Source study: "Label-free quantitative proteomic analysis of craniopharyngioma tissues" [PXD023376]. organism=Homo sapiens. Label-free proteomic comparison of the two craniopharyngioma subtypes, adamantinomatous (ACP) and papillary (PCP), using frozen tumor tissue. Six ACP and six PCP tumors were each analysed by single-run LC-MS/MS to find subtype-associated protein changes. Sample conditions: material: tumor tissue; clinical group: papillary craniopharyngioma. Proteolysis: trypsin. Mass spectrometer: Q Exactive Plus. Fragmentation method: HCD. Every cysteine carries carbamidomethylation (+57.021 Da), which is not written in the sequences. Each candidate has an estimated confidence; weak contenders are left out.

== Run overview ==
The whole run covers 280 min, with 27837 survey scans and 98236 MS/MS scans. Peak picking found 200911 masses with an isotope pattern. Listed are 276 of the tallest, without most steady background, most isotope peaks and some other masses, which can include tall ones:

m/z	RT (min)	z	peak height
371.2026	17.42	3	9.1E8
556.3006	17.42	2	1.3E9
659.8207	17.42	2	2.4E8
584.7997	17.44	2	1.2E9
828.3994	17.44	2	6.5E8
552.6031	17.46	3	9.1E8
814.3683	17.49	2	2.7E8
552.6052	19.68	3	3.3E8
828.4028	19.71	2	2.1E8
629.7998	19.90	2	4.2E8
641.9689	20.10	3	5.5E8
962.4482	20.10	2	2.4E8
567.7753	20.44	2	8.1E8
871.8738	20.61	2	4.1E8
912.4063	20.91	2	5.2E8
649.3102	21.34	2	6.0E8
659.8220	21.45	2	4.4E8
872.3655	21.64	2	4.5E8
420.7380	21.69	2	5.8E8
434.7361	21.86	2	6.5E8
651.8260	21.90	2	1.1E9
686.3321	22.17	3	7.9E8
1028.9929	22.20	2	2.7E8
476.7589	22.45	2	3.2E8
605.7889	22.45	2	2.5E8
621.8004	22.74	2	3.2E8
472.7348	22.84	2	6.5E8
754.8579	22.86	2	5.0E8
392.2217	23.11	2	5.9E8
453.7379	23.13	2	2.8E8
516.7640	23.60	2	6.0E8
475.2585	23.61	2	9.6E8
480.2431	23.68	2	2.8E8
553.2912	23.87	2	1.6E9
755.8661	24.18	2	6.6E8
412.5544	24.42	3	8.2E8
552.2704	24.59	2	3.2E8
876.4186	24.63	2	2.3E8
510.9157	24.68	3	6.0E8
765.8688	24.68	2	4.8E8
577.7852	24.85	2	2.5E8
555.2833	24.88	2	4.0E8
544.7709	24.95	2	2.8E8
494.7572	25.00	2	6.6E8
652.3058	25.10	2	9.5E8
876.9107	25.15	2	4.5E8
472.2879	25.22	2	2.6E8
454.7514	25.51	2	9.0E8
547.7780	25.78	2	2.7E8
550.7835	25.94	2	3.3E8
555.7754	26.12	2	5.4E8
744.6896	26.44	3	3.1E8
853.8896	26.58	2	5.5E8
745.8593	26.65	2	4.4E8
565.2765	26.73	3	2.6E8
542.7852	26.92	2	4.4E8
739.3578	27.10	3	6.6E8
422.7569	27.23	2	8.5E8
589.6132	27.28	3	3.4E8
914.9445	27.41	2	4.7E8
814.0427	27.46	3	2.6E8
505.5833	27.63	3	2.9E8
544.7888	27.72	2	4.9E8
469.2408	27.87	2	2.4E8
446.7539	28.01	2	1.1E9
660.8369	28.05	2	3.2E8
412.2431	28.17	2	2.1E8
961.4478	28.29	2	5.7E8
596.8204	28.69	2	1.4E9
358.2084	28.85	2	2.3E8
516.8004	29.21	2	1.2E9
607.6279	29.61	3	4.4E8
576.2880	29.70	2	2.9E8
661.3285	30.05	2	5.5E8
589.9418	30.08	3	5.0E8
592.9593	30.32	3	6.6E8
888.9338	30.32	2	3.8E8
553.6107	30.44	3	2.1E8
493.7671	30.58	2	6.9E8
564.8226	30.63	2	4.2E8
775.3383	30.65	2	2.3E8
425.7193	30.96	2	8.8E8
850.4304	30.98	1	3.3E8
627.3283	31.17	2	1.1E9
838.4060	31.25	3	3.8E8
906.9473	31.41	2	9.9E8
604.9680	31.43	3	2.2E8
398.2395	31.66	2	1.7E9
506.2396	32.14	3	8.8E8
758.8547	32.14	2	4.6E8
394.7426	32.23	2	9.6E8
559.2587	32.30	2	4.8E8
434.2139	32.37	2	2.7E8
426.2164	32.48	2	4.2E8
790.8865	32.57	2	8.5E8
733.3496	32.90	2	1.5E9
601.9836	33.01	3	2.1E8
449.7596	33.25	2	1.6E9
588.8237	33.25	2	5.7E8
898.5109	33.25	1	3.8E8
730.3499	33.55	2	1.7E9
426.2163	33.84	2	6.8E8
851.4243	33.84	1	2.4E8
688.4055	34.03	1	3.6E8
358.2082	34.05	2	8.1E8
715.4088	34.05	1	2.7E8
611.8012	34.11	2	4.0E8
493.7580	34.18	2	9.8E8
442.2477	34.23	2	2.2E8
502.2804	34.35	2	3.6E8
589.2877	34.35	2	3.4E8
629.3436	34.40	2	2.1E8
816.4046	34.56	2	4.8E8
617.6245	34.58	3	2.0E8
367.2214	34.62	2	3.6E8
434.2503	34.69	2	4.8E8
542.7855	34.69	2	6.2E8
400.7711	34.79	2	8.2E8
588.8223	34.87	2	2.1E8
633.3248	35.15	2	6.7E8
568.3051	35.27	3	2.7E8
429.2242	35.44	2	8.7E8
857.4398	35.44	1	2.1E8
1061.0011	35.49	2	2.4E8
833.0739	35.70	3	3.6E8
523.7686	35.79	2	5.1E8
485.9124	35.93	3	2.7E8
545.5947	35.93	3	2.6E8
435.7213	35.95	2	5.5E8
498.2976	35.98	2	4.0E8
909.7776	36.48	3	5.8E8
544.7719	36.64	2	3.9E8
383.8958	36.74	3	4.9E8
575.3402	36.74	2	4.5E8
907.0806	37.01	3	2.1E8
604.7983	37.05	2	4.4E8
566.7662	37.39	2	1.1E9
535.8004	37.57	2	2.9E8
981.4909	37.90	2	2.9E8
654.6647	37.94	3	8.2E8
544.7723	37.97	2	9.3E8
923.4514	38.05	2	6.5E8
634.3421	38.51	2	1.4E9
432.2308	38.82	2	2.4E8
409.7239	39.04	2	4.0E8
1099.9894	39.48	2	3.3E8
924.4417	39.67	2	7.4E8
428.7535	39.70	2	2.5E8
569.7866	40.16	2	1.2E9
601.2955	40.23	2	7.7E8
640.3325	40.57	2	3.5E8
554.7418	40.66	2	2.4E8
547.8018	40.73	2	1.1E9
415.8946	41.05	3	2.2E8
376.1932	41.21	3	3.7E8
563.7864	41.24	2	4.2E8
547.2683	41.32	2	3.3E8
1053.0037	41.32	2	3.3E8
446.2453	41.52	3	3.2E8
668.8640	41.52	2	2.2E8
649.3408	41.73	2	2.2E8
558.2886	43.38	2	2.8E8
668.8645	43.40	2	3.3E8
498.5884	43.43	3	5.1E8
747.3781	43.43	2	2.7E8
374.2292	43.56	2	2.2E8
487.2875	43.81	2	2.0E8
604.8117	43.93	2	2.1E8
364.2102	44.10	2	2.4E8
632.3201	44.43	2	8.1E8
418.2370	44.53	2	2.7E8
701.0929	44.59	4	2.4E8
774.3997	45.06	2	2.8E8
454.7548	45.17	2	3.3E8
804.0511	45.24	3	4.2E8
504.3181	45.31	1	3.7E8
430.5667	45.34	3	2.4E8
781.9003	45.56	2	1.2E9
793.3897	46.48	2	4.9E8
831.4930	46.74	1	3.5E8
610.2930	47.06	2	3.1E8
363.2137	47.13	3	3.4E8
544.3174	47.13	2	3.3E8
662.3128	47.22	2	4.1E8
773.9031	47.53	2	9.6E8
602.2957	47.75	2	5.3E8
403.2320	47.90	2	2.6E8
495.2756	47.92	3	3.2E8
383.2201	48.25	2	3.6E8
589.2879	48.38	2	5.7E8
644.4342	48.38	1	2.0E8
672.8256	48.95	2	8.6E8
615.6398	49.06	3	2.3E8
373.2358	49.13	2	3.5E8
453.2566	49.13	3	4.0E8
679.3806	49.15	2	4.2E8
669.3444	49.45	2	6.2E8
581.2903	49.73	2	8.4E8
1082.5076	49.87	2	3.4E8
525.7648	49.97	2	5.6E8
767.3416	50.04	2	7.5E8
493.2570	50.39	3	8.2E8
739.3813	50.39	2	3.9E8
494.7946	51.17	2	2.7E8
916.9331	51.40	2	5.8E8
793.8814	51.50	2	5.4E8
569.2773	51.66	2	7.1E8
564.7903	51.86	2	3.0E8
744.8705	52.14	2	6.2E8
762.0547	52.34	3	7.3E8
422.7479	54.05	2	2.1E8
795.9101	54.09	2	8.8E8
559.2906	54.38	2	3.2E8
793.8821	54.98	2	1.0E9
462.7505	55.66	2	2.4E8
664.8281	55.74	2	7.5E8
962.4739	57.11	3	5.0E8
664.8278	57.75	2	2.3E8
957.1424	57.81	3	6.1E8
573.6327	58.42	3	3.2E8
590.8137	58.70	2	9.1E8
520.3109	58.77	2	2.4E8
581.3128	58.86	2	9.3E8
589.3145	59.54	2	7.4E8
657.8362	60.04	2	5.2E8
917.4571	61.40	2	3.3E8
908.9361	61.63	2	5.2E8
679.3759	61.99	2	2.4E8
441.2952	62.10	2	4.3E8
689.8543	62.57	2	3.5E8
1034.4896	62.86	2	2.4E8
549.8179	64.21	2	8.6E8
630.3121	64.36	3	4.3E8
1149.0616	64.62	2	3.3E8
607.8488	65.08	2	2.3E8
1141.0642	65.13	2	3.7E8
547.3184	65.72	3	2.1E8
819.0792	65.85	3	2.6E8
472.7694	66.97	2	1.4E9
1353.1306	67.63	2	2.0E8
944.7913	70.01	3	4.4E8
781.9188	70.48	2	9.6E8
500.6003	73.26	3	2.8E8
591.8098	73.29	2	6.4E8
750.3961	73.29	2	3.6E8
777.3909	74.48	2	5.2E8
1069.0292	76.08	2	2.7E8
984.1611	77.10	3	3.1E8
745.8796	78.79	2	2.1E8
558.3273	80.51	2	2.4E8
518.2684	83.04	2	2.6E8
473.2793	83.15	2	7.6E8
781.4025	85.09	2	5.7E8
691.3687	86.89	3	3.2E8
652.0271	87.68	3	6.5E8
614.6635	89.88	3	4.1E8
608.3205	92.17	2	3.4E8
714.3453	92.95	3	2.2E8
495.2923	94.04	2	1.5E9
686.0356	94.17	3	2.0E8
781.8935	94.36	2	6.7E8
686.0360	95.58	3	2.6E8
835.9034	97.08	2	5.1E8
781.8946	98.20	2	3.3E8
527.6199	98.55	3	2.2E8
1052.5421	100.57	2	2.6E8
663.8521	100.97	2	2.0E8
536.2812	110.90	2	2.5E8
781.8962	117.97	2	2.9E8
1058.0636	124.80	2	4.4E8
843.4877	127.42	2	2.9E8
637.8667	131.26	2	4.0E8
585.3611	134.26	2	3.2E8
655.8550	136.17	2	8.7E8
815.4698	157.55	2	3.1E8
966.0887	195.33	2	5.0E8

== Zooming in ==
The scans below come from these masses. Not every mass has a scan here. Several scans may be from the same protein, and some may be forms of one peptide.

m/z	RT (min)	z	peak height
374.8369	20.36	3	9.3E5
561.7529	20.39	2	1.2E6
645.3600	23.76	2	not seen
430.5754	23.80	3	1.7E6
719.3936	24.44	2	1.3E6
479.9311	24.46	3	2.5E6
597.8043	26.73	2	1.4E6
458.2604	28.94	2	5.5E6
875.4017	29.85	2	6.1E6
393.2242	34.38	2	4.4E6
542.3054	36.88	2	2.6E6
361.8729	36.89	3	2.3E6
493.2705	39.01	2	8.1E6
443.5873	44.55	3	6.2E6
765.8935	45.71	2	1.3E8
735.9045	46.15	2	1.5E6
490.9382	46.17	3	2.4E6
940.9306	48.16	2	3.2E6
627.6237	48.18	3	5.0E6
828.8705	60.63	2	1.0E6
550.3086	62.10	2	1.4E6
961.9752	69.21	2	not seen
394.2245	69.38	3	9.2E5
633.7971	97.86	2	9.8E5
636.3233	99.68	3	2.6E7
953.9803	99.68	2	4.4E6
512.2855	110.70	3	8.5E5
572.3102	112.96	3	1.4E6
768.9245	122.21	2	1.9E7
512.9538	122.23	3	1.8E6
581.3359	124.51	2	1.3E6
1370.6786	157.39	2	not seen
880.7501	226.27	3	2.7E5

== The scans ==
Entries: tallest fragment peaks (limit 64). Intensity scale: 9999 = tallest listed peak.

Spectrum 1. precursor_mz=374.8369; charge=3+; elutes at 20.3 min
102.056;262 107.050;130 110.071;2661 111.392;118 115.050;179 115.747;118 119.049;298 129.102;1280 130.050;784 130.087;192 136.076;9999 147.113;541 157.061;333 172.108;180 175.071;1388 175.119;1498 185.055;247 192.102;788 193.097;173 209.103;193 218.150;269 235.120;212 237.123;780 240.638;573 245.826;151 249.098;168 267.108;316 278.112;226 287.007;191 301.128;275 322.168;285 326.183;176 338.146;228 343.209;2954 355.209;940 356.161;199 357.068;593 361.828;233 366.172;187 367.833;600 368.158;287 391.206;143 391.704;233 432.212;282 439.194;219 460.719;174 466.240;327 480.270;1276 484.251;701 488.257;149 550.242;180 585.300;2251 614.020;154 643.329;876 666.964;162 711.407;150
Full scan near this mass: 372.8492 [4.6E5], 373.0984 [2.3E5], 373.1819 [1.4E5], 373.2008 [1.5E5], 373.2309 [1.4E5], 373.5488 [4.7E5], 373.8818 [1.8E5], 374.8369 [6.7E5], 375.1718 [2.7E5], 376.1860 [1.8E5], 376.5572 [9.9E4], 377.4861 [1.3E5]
Fragment annotation: imm(H) 110.071, GG internal 115.050, imm(Y) 136.076, y3++ 172.108, a2 175.071, y1 175.119, b2-H2O 185.055, HP internal 235.120, y4++ 240.638, GGY internal 278.112, YH internal 301.128, y5++ 322.168, y3-NH3 326.183, y3 343.209, y7++ 432.212, y8++ 460.719, y4 480.270, y5 643.329
Match: DSGGYYHPAR (0.99)
From: Protein tyrosine phosphatase receptor type C-associated protein (PTPRCAP, Q14761)

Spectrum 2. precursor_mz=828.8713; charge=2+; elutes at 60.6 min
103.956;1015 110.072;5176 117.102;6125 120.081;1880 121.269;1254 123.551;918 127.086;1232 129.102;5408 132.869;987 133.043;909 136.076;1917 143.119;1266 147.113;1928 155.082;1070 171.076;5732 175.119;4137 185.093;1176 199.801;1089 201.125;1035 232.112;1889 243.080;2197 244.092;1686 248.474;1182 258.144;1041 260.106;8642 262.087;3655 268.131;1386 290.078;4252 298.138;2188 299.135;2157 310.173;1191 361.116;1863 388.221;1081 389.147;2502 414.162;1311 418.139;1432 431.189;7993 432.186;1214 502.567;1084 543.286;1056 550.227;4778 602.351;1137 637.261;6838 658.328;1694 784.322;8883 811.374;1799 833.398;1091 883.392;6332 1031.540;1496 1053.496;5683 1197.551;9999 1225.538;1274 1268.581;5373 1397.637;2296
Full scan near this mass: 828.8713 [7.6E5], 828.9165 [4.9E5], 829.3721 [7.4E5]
Fragment annotation: imm(F) 120.081, y1-H2O 129.102, imm(C(cam)) 133.043, y1 147.113, a2 232.112, QD internal 244.092, SGL internal 258.144, b2 260.106, CE-CO internal 262.087, CE internal 290.078, CEA internal 361.116, b3 389.147, CEAG internal 418.139, y4 550.227, y5 637.261, y6 784.322, y7 883.392, y9 1053.496, y11 1197.551, y12 1268.581, y13 1397.637
Match: VCEAGSGLVFSCQDK (0.99)
From: Tumor necrosis factor receptor superfamily member 16 (NGFR, P08138)

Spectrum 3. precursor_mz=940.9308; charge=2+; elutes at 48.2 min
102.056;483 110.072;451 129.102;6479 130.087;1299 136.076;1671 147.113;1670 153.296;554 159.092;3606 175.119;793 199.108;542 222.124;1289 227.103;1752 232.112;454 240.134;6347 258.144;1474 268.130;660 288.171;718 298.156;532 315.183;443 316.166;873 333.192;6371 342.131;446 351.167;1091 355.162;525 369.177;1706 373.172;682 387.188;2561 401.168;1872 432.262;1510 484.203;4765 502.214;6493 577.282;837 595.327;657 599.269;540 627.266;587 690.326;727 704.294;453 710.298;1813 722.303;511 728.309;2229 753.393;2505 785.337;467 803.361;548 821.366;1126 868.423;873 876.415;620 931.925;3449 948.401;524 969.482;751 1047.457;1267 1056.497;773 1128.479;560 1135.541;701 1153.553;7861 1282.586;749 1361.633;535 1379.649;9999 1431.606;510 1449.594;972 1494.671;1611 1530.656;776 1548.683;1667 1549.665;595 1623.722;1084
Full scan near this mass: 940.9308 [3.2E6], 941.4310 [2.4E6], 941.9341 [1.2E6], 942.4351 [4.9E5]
Fragment annotation: a1 102.056, y1-H2O 129.102, y1-NH3 130.087, imm(Y) 136.076, y1 147.113, imm(W) 159.092, PE-CO internal 199.108, PE internal 227.103, b2-H2O 240.134, b2 258.144, y2-H2O 315.183, y2-NH3 316.166, y2 333.192, EDP internal 342.131, KED-H2O internal 355.162, b3-H2O 369.177, KED internal 373.172, b3 387.188, PSTD internal 401.168, y3 432.262, b4-H2O 484.203, b4 502.214, y10++ 577.282, y4 595.327, b5 599.269, PEPSTD internal 627.266, y12++ 690.326, b6-H2O 710.298, b6 728.309, y6 753.393, y14-H2O++ 803.361, y7 868.423, y15++ 876.415, parent-H2O++ 931.925, y8 969.482, y9 1056.497, b10 1128.479, y10-H2O 1135.541, y10 1153.553, y11 1282.586, y12-H2O 1361.633, y12 1379.649, b13-H2O 1431.606, b13 1449.594, y13 1494.671, b14-H2O 1530.656, b14 1548.683, y14 1623.722
Match: EKEDPEPSTDGTYVWK (0.99)
From: Prenylcysteine oxidase 1 (PCYOX1, Q9UHG3)

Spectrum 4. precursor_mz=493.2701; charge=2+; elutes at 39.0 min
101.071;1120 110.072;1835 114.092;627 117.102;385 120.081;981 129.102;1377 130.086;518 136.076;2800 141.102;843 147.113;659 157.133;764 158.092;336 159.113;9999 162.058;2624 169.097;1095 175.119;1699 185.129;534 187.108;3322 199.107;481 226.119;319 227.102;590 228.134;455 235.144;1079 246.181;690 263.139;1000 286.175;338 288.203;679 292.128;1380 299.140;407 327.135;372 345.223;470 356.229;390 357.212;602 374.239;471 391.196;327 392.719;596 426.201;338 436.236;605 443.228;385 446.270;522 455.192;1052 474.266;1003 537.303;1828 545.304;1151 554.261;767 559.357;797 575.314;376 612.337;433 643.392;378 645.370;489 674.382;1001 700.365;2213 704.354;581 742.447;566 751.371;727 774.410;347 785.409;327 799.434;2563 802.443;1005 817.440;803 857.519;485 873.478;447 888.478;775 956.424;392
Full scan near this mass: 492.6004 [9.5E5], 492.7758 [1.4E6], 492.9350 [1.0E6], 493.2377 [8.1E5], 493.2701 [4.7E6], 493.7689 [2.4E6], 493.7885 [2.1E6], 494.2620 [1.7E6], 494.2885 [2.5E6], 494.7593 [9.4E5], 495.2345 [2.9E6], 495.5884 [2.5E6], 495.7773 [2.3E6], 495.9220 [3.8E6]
Fragment annotation: imm(Q) 101.071, y1-H2O 129.102, y1-NH3 130.086, imm(Y) 136.076, y1 147.113, a2 159.113, b2-H2O 169.097, b2 187.108, QV internal 228.134, VY-CO internal 235.144, y2 246.181, VY internal 263.139, b3 286.175, YQ internal 292.128, YY-CO internal 299.140, YY internal 327.135, y3-H2O 356.229, y3-NH3 357.212, y3 374.239, YQV internal 391.196, VYY internal 426.201, YYQ internal 455.192, y4 537.303, VYYQ internal 554.261, y5 700.365, y6 799.434
Match: SVVYYQVK (0.99)
From: Dedicator of cytokinesis protein 2 (DOCK2, Q92608) (or a close relative)

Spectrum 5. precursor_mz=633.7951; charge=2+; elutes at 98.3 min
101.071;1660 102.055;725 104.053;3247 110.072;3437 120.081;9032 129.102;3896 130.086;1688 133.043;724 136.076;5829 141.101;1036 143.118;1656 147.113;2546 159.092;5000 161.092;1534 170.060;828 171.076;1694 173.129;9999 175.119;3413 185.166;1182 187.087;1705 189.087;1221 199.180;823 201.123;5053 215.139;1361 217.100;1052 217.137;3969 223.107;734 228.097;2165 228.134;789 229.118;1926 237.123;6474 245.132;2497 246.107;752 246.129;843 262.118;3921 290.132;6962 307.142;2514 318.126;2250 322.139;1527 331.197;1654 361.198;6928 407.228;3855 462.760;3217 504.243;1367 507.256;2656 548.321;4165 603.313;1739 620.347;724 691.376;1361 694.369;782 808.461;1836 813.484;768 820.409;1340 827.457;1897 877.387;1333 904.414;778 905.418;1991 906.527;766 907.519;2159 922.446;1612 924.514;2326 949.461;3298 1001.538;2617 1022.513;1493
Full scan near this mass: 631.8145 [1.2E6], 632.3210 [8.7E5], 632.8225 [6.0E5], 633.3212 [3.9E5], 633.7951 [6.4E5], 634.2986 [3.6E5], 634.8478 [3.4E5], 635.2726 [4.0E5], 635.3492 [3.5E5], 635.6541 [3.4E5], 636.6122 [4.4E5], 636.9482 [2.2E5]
Fragment annotation: imm(E) 102.055, imm(M) 104.053, y1-H2O 129.102, y1-NH3 130.086, imm(C(cam)) 133.043, y1 147.113, imm(W) 159.092, a2 290.132, y2 307.142, b2 318.126, y4 507.256, y5-NH3 603.313, y5 620.347, y6 691.376, y7 820.409, y8 949.461
Match: MWEEAISLCK (0.99)
From: Dedicator of cytokinesis protein 2 (DOCK2, Q92608)

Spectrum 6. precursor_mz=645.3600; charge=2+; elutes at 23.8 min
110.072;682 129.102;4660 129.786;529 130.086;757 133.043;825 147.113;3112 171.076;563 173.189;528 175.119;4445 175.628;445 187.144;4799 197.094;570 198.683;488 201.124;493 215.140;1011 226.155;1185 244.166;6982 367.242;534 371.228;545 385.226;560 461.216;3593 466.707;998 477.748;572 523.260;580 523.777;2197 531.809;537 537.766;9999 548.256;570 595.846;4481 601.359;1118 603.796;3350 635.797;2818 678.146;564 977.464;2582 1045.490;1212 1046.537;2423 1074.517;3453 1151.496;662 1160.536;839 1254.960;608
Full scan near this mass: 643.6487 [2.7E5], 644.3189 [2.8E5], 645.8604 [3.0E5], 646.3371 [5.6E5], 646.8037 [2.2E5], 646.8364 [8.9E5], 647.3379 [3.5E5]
Fragment annotation: imm(H) 110.072, y1-H2O 129.102, y1-NH3 130.086, y1 147.113, y2-H2O 226.155, y2 244.166, b3 367.242, b7++ 385.226, b9++ 523.777, b5 601.359, b9 1046.537
Match: RPIPHPAYNPK (0.99)
From: Granzyme H (GZMH, P20718) (or a close relative)

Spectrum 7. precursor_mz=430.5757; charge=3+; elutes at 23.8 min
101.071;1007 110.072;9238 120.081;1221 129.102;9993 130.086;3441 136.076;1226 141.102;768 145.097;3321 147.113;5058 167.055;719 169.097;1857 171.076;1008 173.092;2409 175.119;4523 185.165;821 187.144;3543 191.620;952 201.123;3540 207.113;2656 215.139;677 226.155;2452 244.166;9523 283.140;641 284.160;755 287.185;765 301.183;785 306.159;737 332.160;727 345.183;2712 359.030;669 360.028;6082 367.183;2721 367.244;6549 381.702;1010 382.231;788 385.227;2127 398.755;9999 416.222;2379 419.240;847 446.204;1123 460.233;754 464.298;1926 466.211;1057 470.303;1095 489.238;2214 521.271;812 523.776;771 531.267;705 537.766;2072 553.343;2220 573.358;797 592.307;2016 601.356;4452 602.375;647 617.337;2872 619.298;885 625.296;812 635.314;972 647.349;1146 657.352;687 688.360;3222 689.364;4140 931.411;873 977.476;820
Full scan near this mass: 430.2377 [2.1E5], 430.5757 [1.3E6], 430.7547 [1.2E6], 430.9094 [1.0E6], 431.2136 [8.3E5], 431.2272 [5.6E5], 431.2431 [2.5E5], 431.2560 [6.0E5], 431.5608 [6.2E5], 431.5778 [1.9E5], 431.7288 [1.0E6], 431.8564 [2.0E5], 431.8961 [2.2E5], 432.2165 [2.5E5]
Same neutral mass as scan 6, at another charge and at about the same time. The peaks in common include scan 6's b3, b5, b7++, b9++, y1 and y2.
Fragment annotation: imm(H) 110.072, y1-H2O 129.102, y1-NH3 130.086, imm(Y) 136.076, y1 147.113, b3-H2O++ 175.119, y2-H2O 226.155, y2 244.166, b5++ 301.183, PAY internal 332.160, y6++ 345.183, b3 367.244, b7++ 385.227, PAYN internal 446.204, b4 464.298, y4 521.271, b9++ 523.776, a5 573.358, y5 592.307, b5 601.356, y6 689.364
Match: RPIPHPAYNPK (0.99)
From: Granzyme H (GZMH, P20718) (or a close relative)

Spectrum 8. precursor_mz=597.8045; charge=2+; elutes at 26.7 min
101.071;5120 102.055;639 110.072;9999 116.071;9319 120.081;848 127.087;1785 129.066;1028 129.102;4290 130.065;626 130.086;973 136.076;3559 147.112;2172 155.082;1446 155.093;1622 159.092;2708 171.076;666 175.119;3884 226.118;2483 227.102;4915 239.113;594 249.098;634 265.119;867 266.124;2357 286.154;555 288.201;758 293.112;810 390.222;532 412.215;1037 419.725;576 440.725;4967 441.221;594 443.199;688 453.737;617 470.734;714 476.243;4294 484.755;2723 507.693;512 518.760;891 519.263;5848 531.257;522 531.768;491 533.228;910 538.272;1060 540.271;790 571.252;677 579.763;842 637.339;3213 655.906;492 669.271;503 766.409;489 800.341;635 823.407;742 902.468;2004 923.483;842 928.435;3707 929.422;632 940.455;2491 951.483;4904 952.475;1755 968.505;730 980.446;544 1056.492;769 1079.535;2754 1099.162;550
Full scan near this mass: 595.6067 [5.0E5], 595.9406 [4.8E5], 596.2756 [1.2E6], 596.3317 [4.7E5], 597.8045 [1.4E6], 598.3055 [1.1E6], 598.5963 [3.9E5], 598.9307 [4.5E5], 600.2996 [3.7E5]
Fragment annotation: imm(Q) 101.071, imm(H) 110.072, y1 116.071, GA internal 129.066, imm(W) 159.092, y2-H2O 226.118, y2-NH3 227.102, TH internal 239.113, VW internal 286.154, b7++ 412.215, b8++ 440.725, b9++ 476.243, b10-NH3++ 531.768, b5 538.272, b10++ 540.271, b6 637.339, b7 823.407, a9 923.483, b9 951.483, b10 1079.535
Match: KGNTHVWGAQP (0.99)
From: Sushi domain-containing protein 2 (SUSD2, Q9UGT4)

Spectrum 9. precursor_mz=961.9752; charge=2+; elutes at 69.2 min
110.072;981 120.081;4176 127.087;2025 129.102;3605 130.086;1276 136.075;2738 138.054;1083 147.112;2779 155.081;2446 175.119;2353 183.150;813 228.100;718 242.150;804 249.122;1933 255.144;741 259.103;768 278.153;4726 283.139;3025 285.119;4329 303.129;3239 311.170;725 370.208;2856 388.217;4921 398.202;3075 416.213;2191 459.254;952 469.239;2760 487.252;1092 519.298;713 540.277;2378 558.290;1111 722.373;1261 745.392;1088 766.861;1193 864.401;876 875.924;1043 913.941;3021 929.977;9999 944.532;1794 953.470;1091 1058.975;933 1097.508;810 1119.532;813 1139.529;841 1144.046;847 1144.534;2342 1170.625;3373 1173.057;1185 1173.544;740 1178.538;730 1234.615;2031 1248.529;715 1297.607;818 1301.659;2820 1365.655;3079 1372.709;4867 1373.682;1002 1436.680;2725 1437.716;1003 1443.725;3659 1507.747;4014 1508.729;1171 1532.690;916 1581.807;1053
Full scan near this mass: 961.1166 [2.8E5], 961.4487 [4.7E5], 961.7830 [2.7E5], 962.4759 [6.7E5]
Fragment annotation: y1-H2O 129.102, y1-NH3 130.086, y1 147.112, b3-H2O 228.100, GIA internal 242.150, y2 278.153, b4-H2O 285.119, b4 303.129, a5 388.217, b5-H2O 398.202, b5 416.213, a6 459.254, b6-H2O 469.239, b6 487.252, y4 519.298, b7-H2O 540.277, b7 558.290, y6 745.392, b15++ 766.861, parent-CH4SO++ 929.977, parent-NH3++ 953.470, y10-CH4SO 1170.625, y10 1234.615, y11-CH4SO 1301.659, y11 1365.655, y12-CH4SO 1372.709, y12 1436.680, y13 1507.747, b15 1532.690, b16-CH4SO 1581.807
Match: SGTGIAAMSVM[Oxidation]RPEQIMK (0.98)
From: V-type proton ATPase 16 kDa proteolipid subunit c (ATP6V0C, P27449)

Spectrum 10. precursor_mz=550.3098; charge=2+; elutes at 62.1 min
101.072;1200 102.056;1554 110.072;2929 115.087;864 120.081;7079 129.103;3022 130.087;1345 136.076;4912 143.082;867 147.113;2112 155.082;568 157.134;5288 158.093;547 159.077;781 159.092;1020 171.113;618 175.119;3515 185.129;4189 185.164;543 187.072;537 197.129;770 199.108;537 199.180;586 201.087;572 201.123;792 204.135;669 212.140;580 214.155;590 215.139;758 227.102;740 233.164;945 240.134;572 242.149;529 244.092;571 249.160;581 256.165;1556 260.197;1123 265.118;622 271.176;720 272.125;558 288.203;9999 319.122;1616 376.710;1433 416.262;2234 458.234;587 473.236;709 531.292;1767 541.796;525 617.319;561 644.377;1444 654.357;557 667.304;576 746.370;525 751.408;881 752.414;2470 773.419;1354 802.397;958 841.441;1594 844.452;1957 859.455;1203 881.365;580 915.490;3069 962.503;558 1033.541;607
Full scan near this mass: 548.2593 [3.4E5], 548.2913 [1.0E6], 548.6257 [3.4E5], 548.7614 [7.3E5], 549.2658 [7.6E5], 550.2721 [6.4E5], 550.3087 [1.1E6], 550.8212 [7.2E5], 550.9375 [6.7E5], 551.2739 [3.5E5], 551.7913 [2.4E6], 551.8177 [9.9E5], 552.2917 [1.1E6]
Fragment annotation: imm(Q) 101.072, imm(E) 102.056, a2 157.134, y1-NH3 158.093, y1 175.119, b2 185.129, y2-NH3 271.176, y2 288.203, parent-NH3++ 541.796, y5 617.319, y8 915.490
Match: AILGQEEALR (0.99)
From: Rhophilin-1 (RHPN1, Q8TCX5)

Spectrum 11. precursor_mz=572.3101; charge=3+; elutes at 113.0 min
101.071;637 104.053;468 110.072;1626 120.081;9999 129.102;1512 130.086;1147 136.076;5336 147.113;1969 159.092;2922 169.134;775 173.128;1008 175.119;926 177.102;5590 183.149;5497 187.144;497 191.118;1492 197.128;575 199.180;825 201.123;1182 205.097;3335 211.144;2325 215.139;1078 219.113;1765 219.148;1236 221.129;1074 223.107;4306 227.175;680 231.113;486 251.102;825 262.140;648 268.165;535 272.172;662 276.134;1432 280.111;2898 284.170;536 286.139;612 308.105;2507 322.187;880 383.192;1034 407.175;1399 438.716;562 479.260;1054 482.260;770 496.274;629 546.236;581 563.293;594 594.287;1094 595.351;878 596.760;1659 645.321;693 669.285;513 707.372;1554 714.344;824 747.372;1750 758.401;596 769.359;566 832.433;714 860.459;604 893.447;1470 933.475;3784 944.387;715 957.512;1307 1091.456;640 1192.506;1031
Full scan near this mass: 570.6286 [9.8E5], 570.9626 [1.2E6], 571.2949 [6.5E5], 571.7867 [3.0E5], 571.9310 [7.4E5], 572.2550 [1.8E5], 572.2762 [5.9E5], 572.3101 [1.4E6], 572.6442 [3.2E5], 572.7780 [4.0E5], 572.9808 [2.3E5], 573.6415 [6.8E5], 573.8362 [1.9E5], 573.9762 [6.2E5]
Fragment annotation: imm(Q) 101.071, imm(H) 110.072, imm(F) 120.081, y1-H2O 129.102, y1-NH3 130.086, imm(Y) 136.076, y1 147.113, a2 183.149, b2 211.144, PVA internal 268.165, y2 284.170, VAD internal 286.139, PVAD internal 383.192, y8++ 479.260, PVADV internal 482.260, b5 496.274, b6 595.351, PVADVY internal 645.321, y6 747.372, b7 758.401, y7 860.459, y8 957.512
Match: LPVADVYPLSQTFHK (0.99)
From: ATP-binding cassette sub-family A member 6 (ABCA6, Q8N139)

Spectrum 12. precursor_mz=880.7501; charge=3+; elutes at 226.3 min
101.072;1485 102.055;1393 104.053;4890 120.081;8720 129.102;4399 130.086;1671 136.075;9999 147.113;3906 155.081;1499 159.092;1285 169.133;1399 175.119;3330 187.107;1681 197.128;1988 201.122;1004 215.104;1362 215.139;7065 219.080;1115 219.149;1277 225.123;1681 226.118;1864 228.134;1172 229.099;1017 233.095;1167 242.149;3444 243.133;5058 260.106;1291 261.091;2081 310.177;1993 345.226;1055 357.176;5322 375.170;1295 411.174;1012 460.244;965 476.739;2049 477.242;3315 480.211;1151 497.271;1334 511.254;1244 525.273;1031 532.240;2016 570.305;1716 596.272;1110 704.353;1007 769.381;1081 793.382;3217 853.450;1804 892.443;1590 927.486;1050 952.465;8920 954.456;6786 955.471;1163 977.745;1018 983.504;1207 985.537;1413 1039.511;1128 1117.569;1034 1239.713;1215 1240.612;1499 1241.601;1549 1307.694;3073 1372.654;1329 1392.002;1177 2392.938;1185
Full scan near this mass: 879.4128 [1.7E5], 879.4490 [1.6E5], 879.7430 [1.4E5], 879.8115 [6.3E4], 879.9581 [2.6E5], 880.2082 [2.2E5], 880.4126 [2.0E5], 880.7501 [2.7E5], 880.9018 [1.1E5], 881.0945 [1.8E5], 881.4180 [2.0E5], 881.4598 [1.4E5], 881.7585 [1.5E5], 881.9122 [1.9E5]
Fragment annotation: imm(Q) 101.072, imm(E) 102.055, imm(M) 104.053, imm(F) 120.081, imm(Y) 136.075, y1 175.119, b2-H2O 197.128, b2 215.139, b12-NH3++ 704.353, b13-H2O++ 769.381, b7 853.450, y7 954.456, b9 1039.511
Match: TLFSQLYEGKEQMEFEESMRR isolated at M+2 (0.65)
From: Dedicator of cytokinesis protein 2 (DOCK2, Q92608), if the peptide is right

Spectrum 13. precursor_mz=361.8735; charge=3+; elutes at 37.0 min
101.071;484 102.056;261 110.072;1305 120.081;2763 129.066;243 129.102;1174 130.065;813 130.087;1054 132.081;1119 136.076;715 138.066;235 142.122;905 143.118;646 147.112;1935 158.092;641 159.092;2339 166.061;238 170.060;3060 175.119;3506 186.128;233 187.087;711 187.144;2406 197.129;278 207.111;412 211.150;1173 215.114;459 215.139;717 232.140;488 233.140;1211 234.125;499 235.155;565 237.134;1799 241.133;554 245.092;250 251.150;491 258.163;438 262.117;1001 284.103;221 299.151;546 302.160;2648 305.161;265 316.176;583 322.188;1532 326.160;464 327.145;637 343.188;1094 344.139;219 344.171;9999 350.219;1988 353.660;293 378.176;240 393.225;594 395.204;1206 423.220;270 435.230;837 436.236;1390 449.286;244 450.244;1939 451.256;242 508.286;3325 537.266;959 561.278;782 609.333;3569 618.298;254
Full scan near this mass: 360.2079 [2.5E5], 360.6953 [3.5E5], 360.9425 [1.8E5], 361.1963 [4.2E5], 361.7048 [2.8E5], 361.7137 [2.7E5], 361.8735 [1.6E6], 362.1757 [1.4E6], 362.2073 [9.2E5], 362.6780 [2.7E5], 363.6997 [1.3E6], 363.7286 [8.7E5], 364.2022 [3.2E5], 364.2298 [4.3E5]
Fragment annotation: imm(Q) 101.071, imm(H) 110.072, imm(F) 120.081, y1-NH3 158.092, y1 175.119, b2 237.134, y2-NH3 305.161, y2 322.188, b3 350.219, y3 393.225, b4 449.286, y4 450.244, y5-NH3 561.278, y6-NH3 618.298
Match: VHLVGQGAFR (0.99)
From: GH3 domain-containing protein (GHDC, Q8N2G8)

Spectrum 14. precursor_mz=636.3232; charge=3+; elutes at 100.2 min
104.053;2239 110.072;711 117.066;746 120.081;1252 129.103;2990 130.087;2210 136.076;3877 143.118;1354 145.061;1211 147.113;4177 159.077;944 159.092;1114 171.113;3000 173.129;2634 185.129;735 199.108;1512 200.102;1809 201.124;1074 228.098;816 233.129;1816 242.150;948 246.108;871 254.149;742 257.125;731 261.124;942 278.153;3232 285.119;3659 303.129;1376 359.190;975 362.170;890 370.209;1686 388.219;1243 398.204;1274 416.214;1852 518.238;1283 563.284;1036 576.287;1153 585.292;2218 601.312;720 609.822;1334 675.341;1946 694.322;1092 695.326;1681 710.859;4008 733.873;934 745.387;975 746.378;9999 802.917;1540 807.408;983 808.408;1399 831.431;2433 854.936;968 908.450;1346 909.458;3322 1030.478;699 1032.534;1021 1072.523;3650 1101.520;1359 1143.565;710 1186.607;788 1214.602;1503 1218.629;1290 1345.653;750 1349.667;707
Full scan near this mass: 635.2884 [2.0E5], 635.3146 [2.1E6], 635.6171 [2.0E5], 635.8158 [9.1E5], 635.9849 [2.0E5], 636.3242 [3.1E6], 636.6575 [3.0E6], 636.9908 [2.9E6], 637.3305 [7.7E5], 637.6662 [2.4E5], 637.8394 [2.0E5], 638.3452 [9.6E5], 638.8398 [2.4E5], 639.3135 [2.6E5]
Compared with scan 9, the neutral mass is about 15.99 Da lighter. Shared peaks include that scan's b4, b5, y1, y2 and y6. Shifted by that mass: scan 9's y10 to 1218.629, y11 to 1349.667.
Fragment annotation: imm(M) 104.053, a2 117.066, y1-H2O 129.103, y1-NH3 130.087, GI-CO internal 143.118, b2 145.061, y1 147.113, GT internal 159.077, GI internal 171.113, IA internal 185.129, b3-H2O 228.098, QI internal 242.150, b3 246.108, y2-NH3 261.124, y2 278.153, b4-H2O 285.119, b4 303.129, a5 388.219, b5-H2O 398.204, b5 416.214, y10-NH3++ 601.312, y10++ 609.822, y11++ 675.341, y12++ 710.859, y6 745.387, y13++ 746.378, y14++ 802.917, y15++ 831.431, y8 1032.534, y10 1218.629, y11 1349.667
Match: SGTGIAAMSVMRPEQIMK (0.99)
From: V-type proton ATPase 16 kDa proteolipid subunit c (ATP6V0C, P27449)

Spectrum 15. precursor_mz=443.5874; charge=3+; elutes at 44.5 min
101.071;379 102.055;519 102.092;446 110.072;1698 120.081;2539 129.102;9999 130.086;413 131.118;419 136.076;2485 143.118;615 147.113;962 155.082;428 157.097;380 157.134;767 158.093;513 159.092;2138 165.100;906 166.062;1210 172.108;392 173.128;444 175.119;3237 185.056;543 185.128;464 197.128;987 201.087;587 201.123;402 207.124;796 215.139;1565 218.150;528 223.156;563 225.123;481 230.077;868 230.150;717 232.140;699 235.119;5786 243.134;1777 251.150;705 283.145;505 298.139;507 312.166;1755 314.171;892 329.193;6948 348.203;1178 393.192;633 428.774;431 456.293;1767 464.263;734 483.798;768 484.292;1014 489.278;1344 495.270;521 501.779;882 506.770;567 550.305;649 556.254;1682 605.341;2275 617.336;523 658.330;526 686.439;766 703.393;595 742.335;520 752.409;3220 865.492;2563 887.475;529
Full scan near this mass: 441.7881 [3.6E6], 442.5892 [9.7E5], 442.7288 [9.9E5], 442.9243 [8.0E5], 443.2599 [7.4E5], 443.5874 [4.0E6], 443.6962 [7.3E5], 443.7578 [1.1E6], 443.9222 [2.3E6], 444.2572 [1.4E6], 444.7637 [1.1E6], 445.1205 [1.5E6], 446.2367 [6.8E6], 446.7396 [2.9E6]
Fragment annotation: imm(H) 110.072, imm(F) 120.081, imm(Y) 136.076, y1-NH3 158.093, y3++ 165.100, y1 175.119, b2 230.150, y2 232.140, y3-NH3 312.166, y3 329.193, PHL internal 348.203, b4 464.263, PHLF internal 495.270, y8++ 501.779, y9++ 550.305, y5 605.341, PHLFY internal 658.330, y6 752.409, y7 865.492, b7 887.475
Match: TKPHLFYIPGR (0.99)
From: Pinin (PNN, Q9H307)

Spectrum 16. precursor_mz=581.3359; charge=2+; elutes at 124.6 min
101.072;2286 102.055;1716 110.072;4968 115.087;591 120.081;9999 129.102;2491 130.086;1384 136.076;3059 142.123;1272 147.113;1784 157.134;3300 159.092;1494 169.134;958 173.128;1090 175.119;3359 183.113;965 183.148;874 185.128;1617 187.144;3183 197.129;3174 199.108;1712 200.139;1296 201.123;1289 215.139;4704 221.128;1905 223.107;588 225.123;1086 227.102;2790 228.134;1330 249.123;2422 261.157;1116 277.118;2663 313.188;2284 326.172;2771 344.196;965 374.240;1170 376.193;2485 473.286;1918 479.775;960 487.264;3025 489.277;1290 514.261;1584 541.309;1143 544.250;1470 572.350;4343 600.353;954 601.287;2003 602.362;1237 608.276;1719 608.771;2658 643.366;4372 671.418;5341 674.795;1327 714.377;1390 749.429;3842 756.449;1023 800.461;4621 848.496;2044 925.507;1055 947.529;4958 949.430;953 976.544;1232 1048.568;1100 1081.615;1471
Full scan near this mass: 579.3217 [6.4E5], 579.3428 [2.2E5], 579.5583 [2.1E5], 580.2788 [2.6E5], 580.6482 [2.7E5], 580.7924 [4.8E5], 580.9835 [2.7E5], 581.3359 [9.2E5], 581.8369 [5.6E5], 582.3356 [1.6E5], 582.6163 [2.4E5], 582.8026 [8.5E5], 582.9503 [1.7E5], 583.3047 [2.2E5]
Fragment annotation: imm(E) 102.055, imm(F) 120.081, y1 175.119, a2 187.144, b2-H2O 197.129, b2 215.139, VVN internal 313.188, b3-H2O 344.196, y4 473.286, y5 572.350, y6 671.418, y7 800.461, y8 947.529, y9 1048.568
Match: LTFEVVNLAR (0.99)
From: Inositol 1,4,5-trisphosphate-gated calcium channel ITPR1 (ITPR1, Q14643)

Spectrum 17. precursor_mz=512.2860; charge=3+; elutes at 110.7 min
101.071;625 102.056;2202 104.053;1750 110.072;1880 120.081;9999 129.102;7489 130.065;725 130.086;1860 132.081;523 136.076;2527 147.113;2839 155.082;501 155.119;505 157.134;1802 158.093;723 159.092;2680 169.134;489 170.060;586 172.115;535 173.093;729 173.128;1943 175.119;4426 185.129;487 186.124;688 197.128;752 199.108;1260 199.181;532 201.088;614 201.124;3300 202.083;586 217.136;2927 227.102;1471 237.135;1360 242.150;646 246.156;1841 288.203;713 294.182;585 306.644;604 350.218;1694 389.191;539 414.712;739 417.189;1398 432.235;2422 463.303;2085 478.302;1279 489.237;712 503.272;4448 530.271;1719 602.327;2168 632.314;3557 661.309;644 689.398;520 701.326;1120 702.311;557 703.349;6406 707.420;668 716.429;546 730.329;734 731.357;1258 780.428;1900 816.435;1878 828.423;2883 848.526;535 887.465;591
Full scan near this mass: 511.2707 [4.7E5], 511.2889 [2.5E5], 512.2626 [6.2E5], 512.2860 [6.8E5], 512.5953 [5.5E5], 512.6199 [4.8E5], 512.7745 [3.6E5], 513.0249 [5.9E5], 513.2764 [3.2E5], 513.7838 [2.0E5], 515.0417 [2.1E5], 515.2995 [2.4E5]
Fragment annotation: imm(E) 102.056, imm(H) 110.072, imm(F) 120.081, y1-NH3 158.093, y1 175.119, b2 237.135, y2 246.156, b3 350.218, y7++ 414.712, b4 463.303, y4 489.237, y5 602.327, b6 707.420, y6 731.357, y7 828.423
Match: VHILPFPEINEAR (0.99)
From: Myotubularin-related protein 13 (SBF2, Q86WG5)

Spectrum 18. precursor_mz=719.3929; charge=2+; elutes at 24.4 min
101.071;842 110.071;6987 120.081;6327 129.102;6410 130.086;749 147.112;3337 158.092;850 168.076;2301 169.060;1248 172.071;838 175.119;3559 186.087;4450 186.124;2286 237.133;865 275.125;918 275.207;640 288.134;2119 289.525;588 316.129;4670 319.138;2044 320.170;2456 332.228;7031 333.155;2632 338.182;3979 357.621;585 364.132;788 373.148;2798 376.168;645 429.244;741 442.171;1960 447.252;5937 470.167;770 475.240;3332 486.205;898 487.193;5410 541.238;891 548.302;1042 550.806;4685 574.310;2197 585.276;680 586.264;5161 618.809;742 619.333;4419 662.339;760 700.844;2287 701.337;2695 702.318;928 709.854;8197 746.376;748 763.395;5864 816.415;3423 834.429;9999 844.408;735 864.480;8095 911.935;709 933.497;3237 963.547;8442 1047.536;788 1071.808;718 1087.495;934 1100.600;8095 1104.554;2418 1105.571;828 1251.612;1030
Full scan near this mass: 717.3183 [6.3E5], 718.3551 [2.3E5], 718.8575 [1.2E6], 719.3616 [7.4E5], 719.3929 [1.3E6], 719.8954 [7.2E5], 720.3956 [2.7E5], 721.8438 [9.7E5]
Fragment annotation: imm(H) 110.071, y1-NH3 158.092, y1 175.119, b3-H2O 320.170, b3 338.182, b4 475.240, y10++ 550.806, b5 574.310, y11++ 619.333, y8 864.480, y9 963.547, y10 1100.600
Match: VTHHVTSSVTTLR (0.90)
From: Hereditary hemochromatosis protein (HFE, Q30201)

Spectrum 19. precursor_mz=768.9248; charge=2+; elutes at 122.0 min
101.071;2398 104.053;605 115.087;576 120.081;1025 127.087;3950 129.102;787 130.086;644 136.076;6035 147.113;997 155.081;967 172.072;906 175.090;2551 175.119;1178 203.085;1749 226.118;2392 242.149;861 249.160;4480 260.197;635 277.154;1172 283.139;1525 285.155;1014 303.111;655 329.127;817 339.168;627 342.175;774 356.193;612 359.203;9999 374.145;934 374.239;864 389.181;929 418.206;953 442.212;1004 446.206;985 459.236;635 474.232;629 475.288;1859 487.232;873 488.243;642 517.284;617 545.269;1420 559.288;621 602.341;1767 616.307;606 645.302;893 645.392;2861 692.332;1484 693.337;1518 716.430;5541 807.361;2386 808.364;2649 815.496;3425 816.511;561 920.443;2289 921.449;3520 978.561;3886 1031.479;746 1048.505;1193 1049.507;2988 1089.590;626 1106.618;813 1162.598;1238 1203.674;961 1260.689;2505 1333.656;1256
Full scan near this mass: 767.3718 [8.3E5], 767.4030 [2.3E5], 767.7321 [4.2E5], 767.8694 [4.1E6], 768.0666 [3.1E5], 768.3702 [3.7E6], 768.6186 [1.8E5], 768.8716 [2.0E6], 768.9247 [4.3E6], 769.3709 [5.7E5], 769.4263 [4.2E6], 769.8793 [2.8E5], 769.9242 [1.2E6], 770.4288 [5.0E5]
Fragment annotation: imm(Q) 101.071, y1-H2O 129.102, y1-NH3 130.086, imm(Y) 136.076, y1 147.113, AGI internal 242.149, a2 249.160, y2 260.197, b2 277.154, GPQ internal 283.139, y3 374.239, PQY internal 389.181, GPQY internal 446.206, y4 475.288, b5 559.288, y11++ 602.341, PQYVAG internal 616.307, y6 645.392, y7 716.430, y8 815.496, y9 978.561, y10-NH3 1089.590, y10 1106.618, y11 1203.674, y12 1260.689
Match: YLGPQYVAGITNLK (0.99)
From: Lactotransferrin (LTF, P02788)
Probable second peptide in the scan: AMGNLQIDFADPSR (2+, m/z 767.87): y1 175.119, b2 203.085, y3 359.203, y4 474.232, b5 487.232, y5 545.269, y6 692.332, y7 807.361, y8 920.443, y9 1048.505

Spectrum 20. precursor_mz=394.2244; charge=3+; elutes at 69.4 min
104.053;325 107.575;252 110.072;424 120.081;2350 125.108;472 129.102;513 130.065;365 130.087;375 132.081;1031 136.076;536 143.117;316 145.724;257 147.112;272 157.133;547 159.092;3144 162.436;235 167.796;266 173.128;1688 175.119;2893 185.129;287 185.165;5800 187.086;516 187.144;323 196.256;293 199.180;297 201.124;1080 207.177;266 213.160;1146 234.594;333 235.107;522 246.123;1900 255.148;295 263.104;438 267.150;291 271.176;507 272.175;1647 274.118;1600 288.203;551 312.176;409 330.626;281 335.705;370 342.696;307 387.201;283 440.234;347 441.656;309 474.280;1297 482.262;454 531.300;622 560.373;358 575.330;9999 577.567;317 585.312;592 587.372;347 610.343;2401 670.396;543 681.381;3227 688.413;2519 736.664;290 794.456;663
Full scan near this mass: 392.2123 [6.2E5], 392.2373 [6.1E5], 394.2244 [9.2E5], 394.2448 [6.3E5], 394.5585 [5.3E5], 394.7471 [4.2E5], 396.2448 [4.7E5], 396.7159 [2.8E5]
Fragment annotation: imm(H) 110.072, imm(W) 159.092, a2 173.128, y1 175.119, b2 201.124, y2 312.176, b3 387.201, y3 440.234, y8-NH3++ 482.262, y5 610.343, y6 681.381, y7 794.456
Match: LSWLAGLQHR (0.99)
From: GH3 domain-containing protein (GHDC, Q8N2G8)

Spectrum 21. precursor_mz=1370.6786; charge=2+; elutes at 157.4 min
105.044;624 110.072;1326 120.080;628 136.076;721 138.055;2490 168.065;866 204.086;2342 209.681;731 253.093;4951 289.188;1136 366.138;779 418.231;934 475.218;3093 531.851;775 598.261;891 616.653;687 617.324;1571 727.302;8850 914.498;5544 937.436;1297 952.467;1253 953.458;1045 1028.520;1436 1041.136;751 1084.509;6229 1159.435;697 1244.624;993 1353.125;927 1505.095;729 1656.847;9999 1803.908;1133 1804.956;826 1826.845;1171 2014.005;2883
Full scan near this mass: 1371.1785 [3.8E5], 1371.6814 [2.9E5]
Fragment annotation: imm(H) 110.072, imm(F) 120.080, b2 253.093, y3 289.188, y4 418.231, PTFE internal 475.218, b5 598.261, y6 617.324, b6 727.302, y9 914.498, b8 937.436, b17-H2O++ 953.458, y10 1028.520, b9 1084.509, y23++ 1244.624, y16 1656.847, y17 1803.908, b16 1826.845
Match: HDPTFEPLFPSETTLNPSLAQEAAK (0.90)
From: Sushi domain-containing protein 2 (SUSD2, Q9UGT4)

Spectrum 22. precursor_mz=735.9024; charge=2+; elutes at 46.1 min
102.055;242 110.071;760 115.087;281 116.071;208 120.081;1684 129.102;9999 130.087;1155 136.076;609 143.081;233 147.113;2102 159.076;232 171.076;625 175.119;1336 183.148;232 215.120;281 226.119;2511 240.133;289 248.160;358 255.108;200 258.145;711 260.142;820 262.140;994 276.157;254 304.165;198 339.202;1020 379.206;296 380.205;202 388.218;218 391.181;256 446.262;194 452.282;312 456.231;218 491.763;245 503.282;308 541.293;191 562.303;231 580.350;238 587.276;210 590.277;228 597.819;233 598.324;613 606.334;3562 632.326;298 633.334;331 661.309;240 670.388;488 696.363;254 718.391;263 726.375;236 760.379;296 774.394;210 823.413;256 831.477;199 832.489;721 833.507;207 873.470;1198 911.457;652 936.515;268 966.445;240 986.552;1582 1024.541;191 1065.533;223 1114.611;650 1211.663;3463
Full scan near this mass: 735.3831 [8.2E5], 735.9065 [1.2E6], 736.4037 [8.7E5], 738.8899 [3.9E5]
Fragment annotation: imm(E) 102.055, y1-H2O 129.102, y1-NH3 130.087, y1 147.113, y2-H2O 258.145, b2 260.142, y2 276.157, PQL internal 339.202, y4 503.282, PQLLQ internal 580.350, y10-NH3++ 597.819, b10++ 598.324, y10++ 606.334, y5 632.326, y11++ 670.388, y6 760.379, y7 873.470, y8 986.552, b9-NH3 1065.533, y9 1114.611, y10 1211.663
Match: MKPQLLQENLEK (0.99)
From: Dedicator of cytokinesis protein 2 (DOCK2, Q92608)

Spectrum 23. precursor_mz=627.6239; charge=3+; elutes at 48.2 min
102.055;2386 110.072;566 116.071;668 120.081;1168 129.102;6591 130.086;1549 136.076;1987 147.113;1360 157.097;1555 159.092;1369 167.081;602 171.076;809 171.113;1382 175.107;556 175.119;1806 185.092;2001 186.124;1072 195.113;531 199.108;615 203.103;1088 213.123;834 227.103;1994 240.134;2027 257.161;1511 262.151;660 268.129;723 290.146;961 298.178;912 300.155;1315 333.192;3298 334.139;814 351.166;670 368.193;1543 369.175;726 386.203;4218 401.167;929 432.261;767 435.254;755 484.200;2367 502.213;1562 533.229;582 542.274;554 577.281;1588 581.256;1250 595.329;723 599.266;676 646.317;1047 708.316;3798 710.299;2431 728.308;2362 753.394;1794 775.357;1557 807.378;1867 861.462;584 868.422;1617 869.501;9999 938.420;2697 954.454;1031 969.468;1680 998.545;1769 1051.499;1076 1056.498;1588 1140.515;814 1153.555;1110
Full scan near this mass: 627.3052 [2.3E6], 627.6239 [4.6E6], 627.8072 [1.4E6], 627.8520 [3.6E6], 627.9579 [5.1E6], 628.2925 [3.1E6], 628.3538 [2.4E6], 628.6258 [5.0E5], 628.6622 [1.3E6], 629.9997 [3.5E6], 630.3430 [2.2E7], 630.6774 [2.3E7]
The same neutral mass as scan 3, at another charge and at about the same time. Shared peaks include scan 3's y3, y4, y6, y7, y8, y9, y10 and y10++.
Fragment annotation: a1 102.055, y1-H2O 129.102, y1-NH3 130.086, imm(Y) 136.076, y1 147.113, imm(W) 159.092, b3-H2O++ 185.092, b2-H2O 240.134, y2 333.192, y6-H2O++ 368.193, b3-H2O 369.175, PSTD internal 401.167, y3 432.261, b4-H2O 484.200, b4 502.213, y10++ 577.281, b5-H2O 581.256, y4 595.329, b5 599.266, b6-H2O 710.299, b6 728.308, y6 753.394, y7 868.422, y8 969.468, y9 1056.498, y10 1153.555
Match: EKEDPEPSTDGTYVWK (0.99)
From: Prenylcysteine oxidase 1 (PCYOX1, Q9UHG3)
Probable second peptide in the scan: AGKEPGLQIWR (2+, m/z 627.85): y1 175.119, b3 257.161, b4 386.203, y7 869.501, y8 998.545

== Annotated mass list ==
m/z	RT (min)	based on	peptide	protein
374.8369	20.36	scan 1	DSGGYYHPAR	PTPRCAP
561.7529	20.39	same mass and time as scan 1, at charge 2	DSGGYYHPAR	PTPRCAP
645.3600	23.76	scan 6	RPIPHPAYNPK	GZMH (or a close relative)
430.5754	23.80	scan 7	RPIPHPAYNPK	GZMH (or a close relative)
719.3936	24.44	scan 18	VTHHVTSSVTTLR	HFE
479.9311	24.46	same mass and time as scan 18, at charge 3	VTHHVTSSVTTLR	HFE
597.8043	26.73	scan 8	KGNTHVWGAQP	SUSD2
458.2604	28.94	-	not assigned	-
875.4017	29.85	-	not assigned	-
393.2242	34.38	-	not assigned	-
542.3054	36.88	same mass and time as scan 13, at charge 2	VHLVGQGAFR	GHDC
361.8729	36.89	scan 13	VHLVGQGAFR	GHDC
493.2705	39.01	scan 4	SVVYYQVK	DOCK2 (or a close relative)
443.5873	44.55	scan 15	TKPHLFYIPGR	PNN
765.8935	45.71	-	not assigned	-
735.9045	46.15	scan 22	MKPQLLQENLEK	DOCK2
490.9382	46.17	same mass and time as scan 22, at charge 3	MKPQLLQENLEK	DOCK2
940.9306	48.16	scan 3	EKEDPEPSTDGTYVWK	PCYOX1
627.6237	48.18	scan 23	EKEDPEPSTDGTYVWK	PCYOX1
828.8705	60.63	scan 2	VCEAGSGLVFSCQDK	NGFR
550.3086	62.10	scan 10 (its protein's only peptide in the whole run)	AILGQEEALR	RHPN1 (rests on one peptide)
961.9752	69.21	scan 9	SGTGIAAMSVM[Oxidation]RPEQIMK	ATP6V0C
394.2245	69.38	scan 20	LSWLAGLQHR	GHDC
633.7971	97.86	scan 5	MWEEAISLCK	DOCK2
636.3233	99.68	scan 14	SGTGIAAMSVMRPEQIMK	ATP6V0C
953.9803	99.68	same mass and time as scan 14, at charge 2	SGTGIAAMSVMRPEQIMK	ATP6V0C
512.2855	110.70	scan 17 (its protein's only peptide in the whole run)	VHILPFPEINEAR	SBF2 (rests on one peptide)
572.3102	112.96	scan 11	LPVADVYPLSQTFHK	ABCA6
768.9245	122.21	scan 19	YLGPQYVAGITNLK	LTF
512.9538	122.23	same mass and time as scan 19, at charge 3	YLGPQYVAGITNLK	LTF
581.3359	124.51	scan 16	LTFEVVNLAR	ITPR1
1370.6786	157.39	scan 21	HDPTFEPLFPSETTLNPSLAQEAAK	SUSD2
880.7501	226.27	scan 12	TLFSQLYEGKEQMEFEESMRR isolated at M+2 (uncertain)	DOCK2, if the peptide is right

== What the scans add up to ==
- Scans 4, 5 and 22: 3 peptides of Dedicator of cytokinesis protein 2 (DOCK2, Q92608). These scans cover residues 478-485, 625-636 and 1293-1302 of its 1830 residues. 1 of the peptides could also come from a close relative. Scan 12 may belong here too.
- Scans 8 and 21: 2 peptides of Sushi domain-containing protein 2 (SUSD2, Q9UGT4). These scans cover residues 657-681 and 812-822 of its 822 residues.
- Scans 13 and 20: 2 peptides of GH3 domain-containing protein (GHDC, Q8N2G8). These scans cover residues 29-38 and 484-493 of its 530 residues.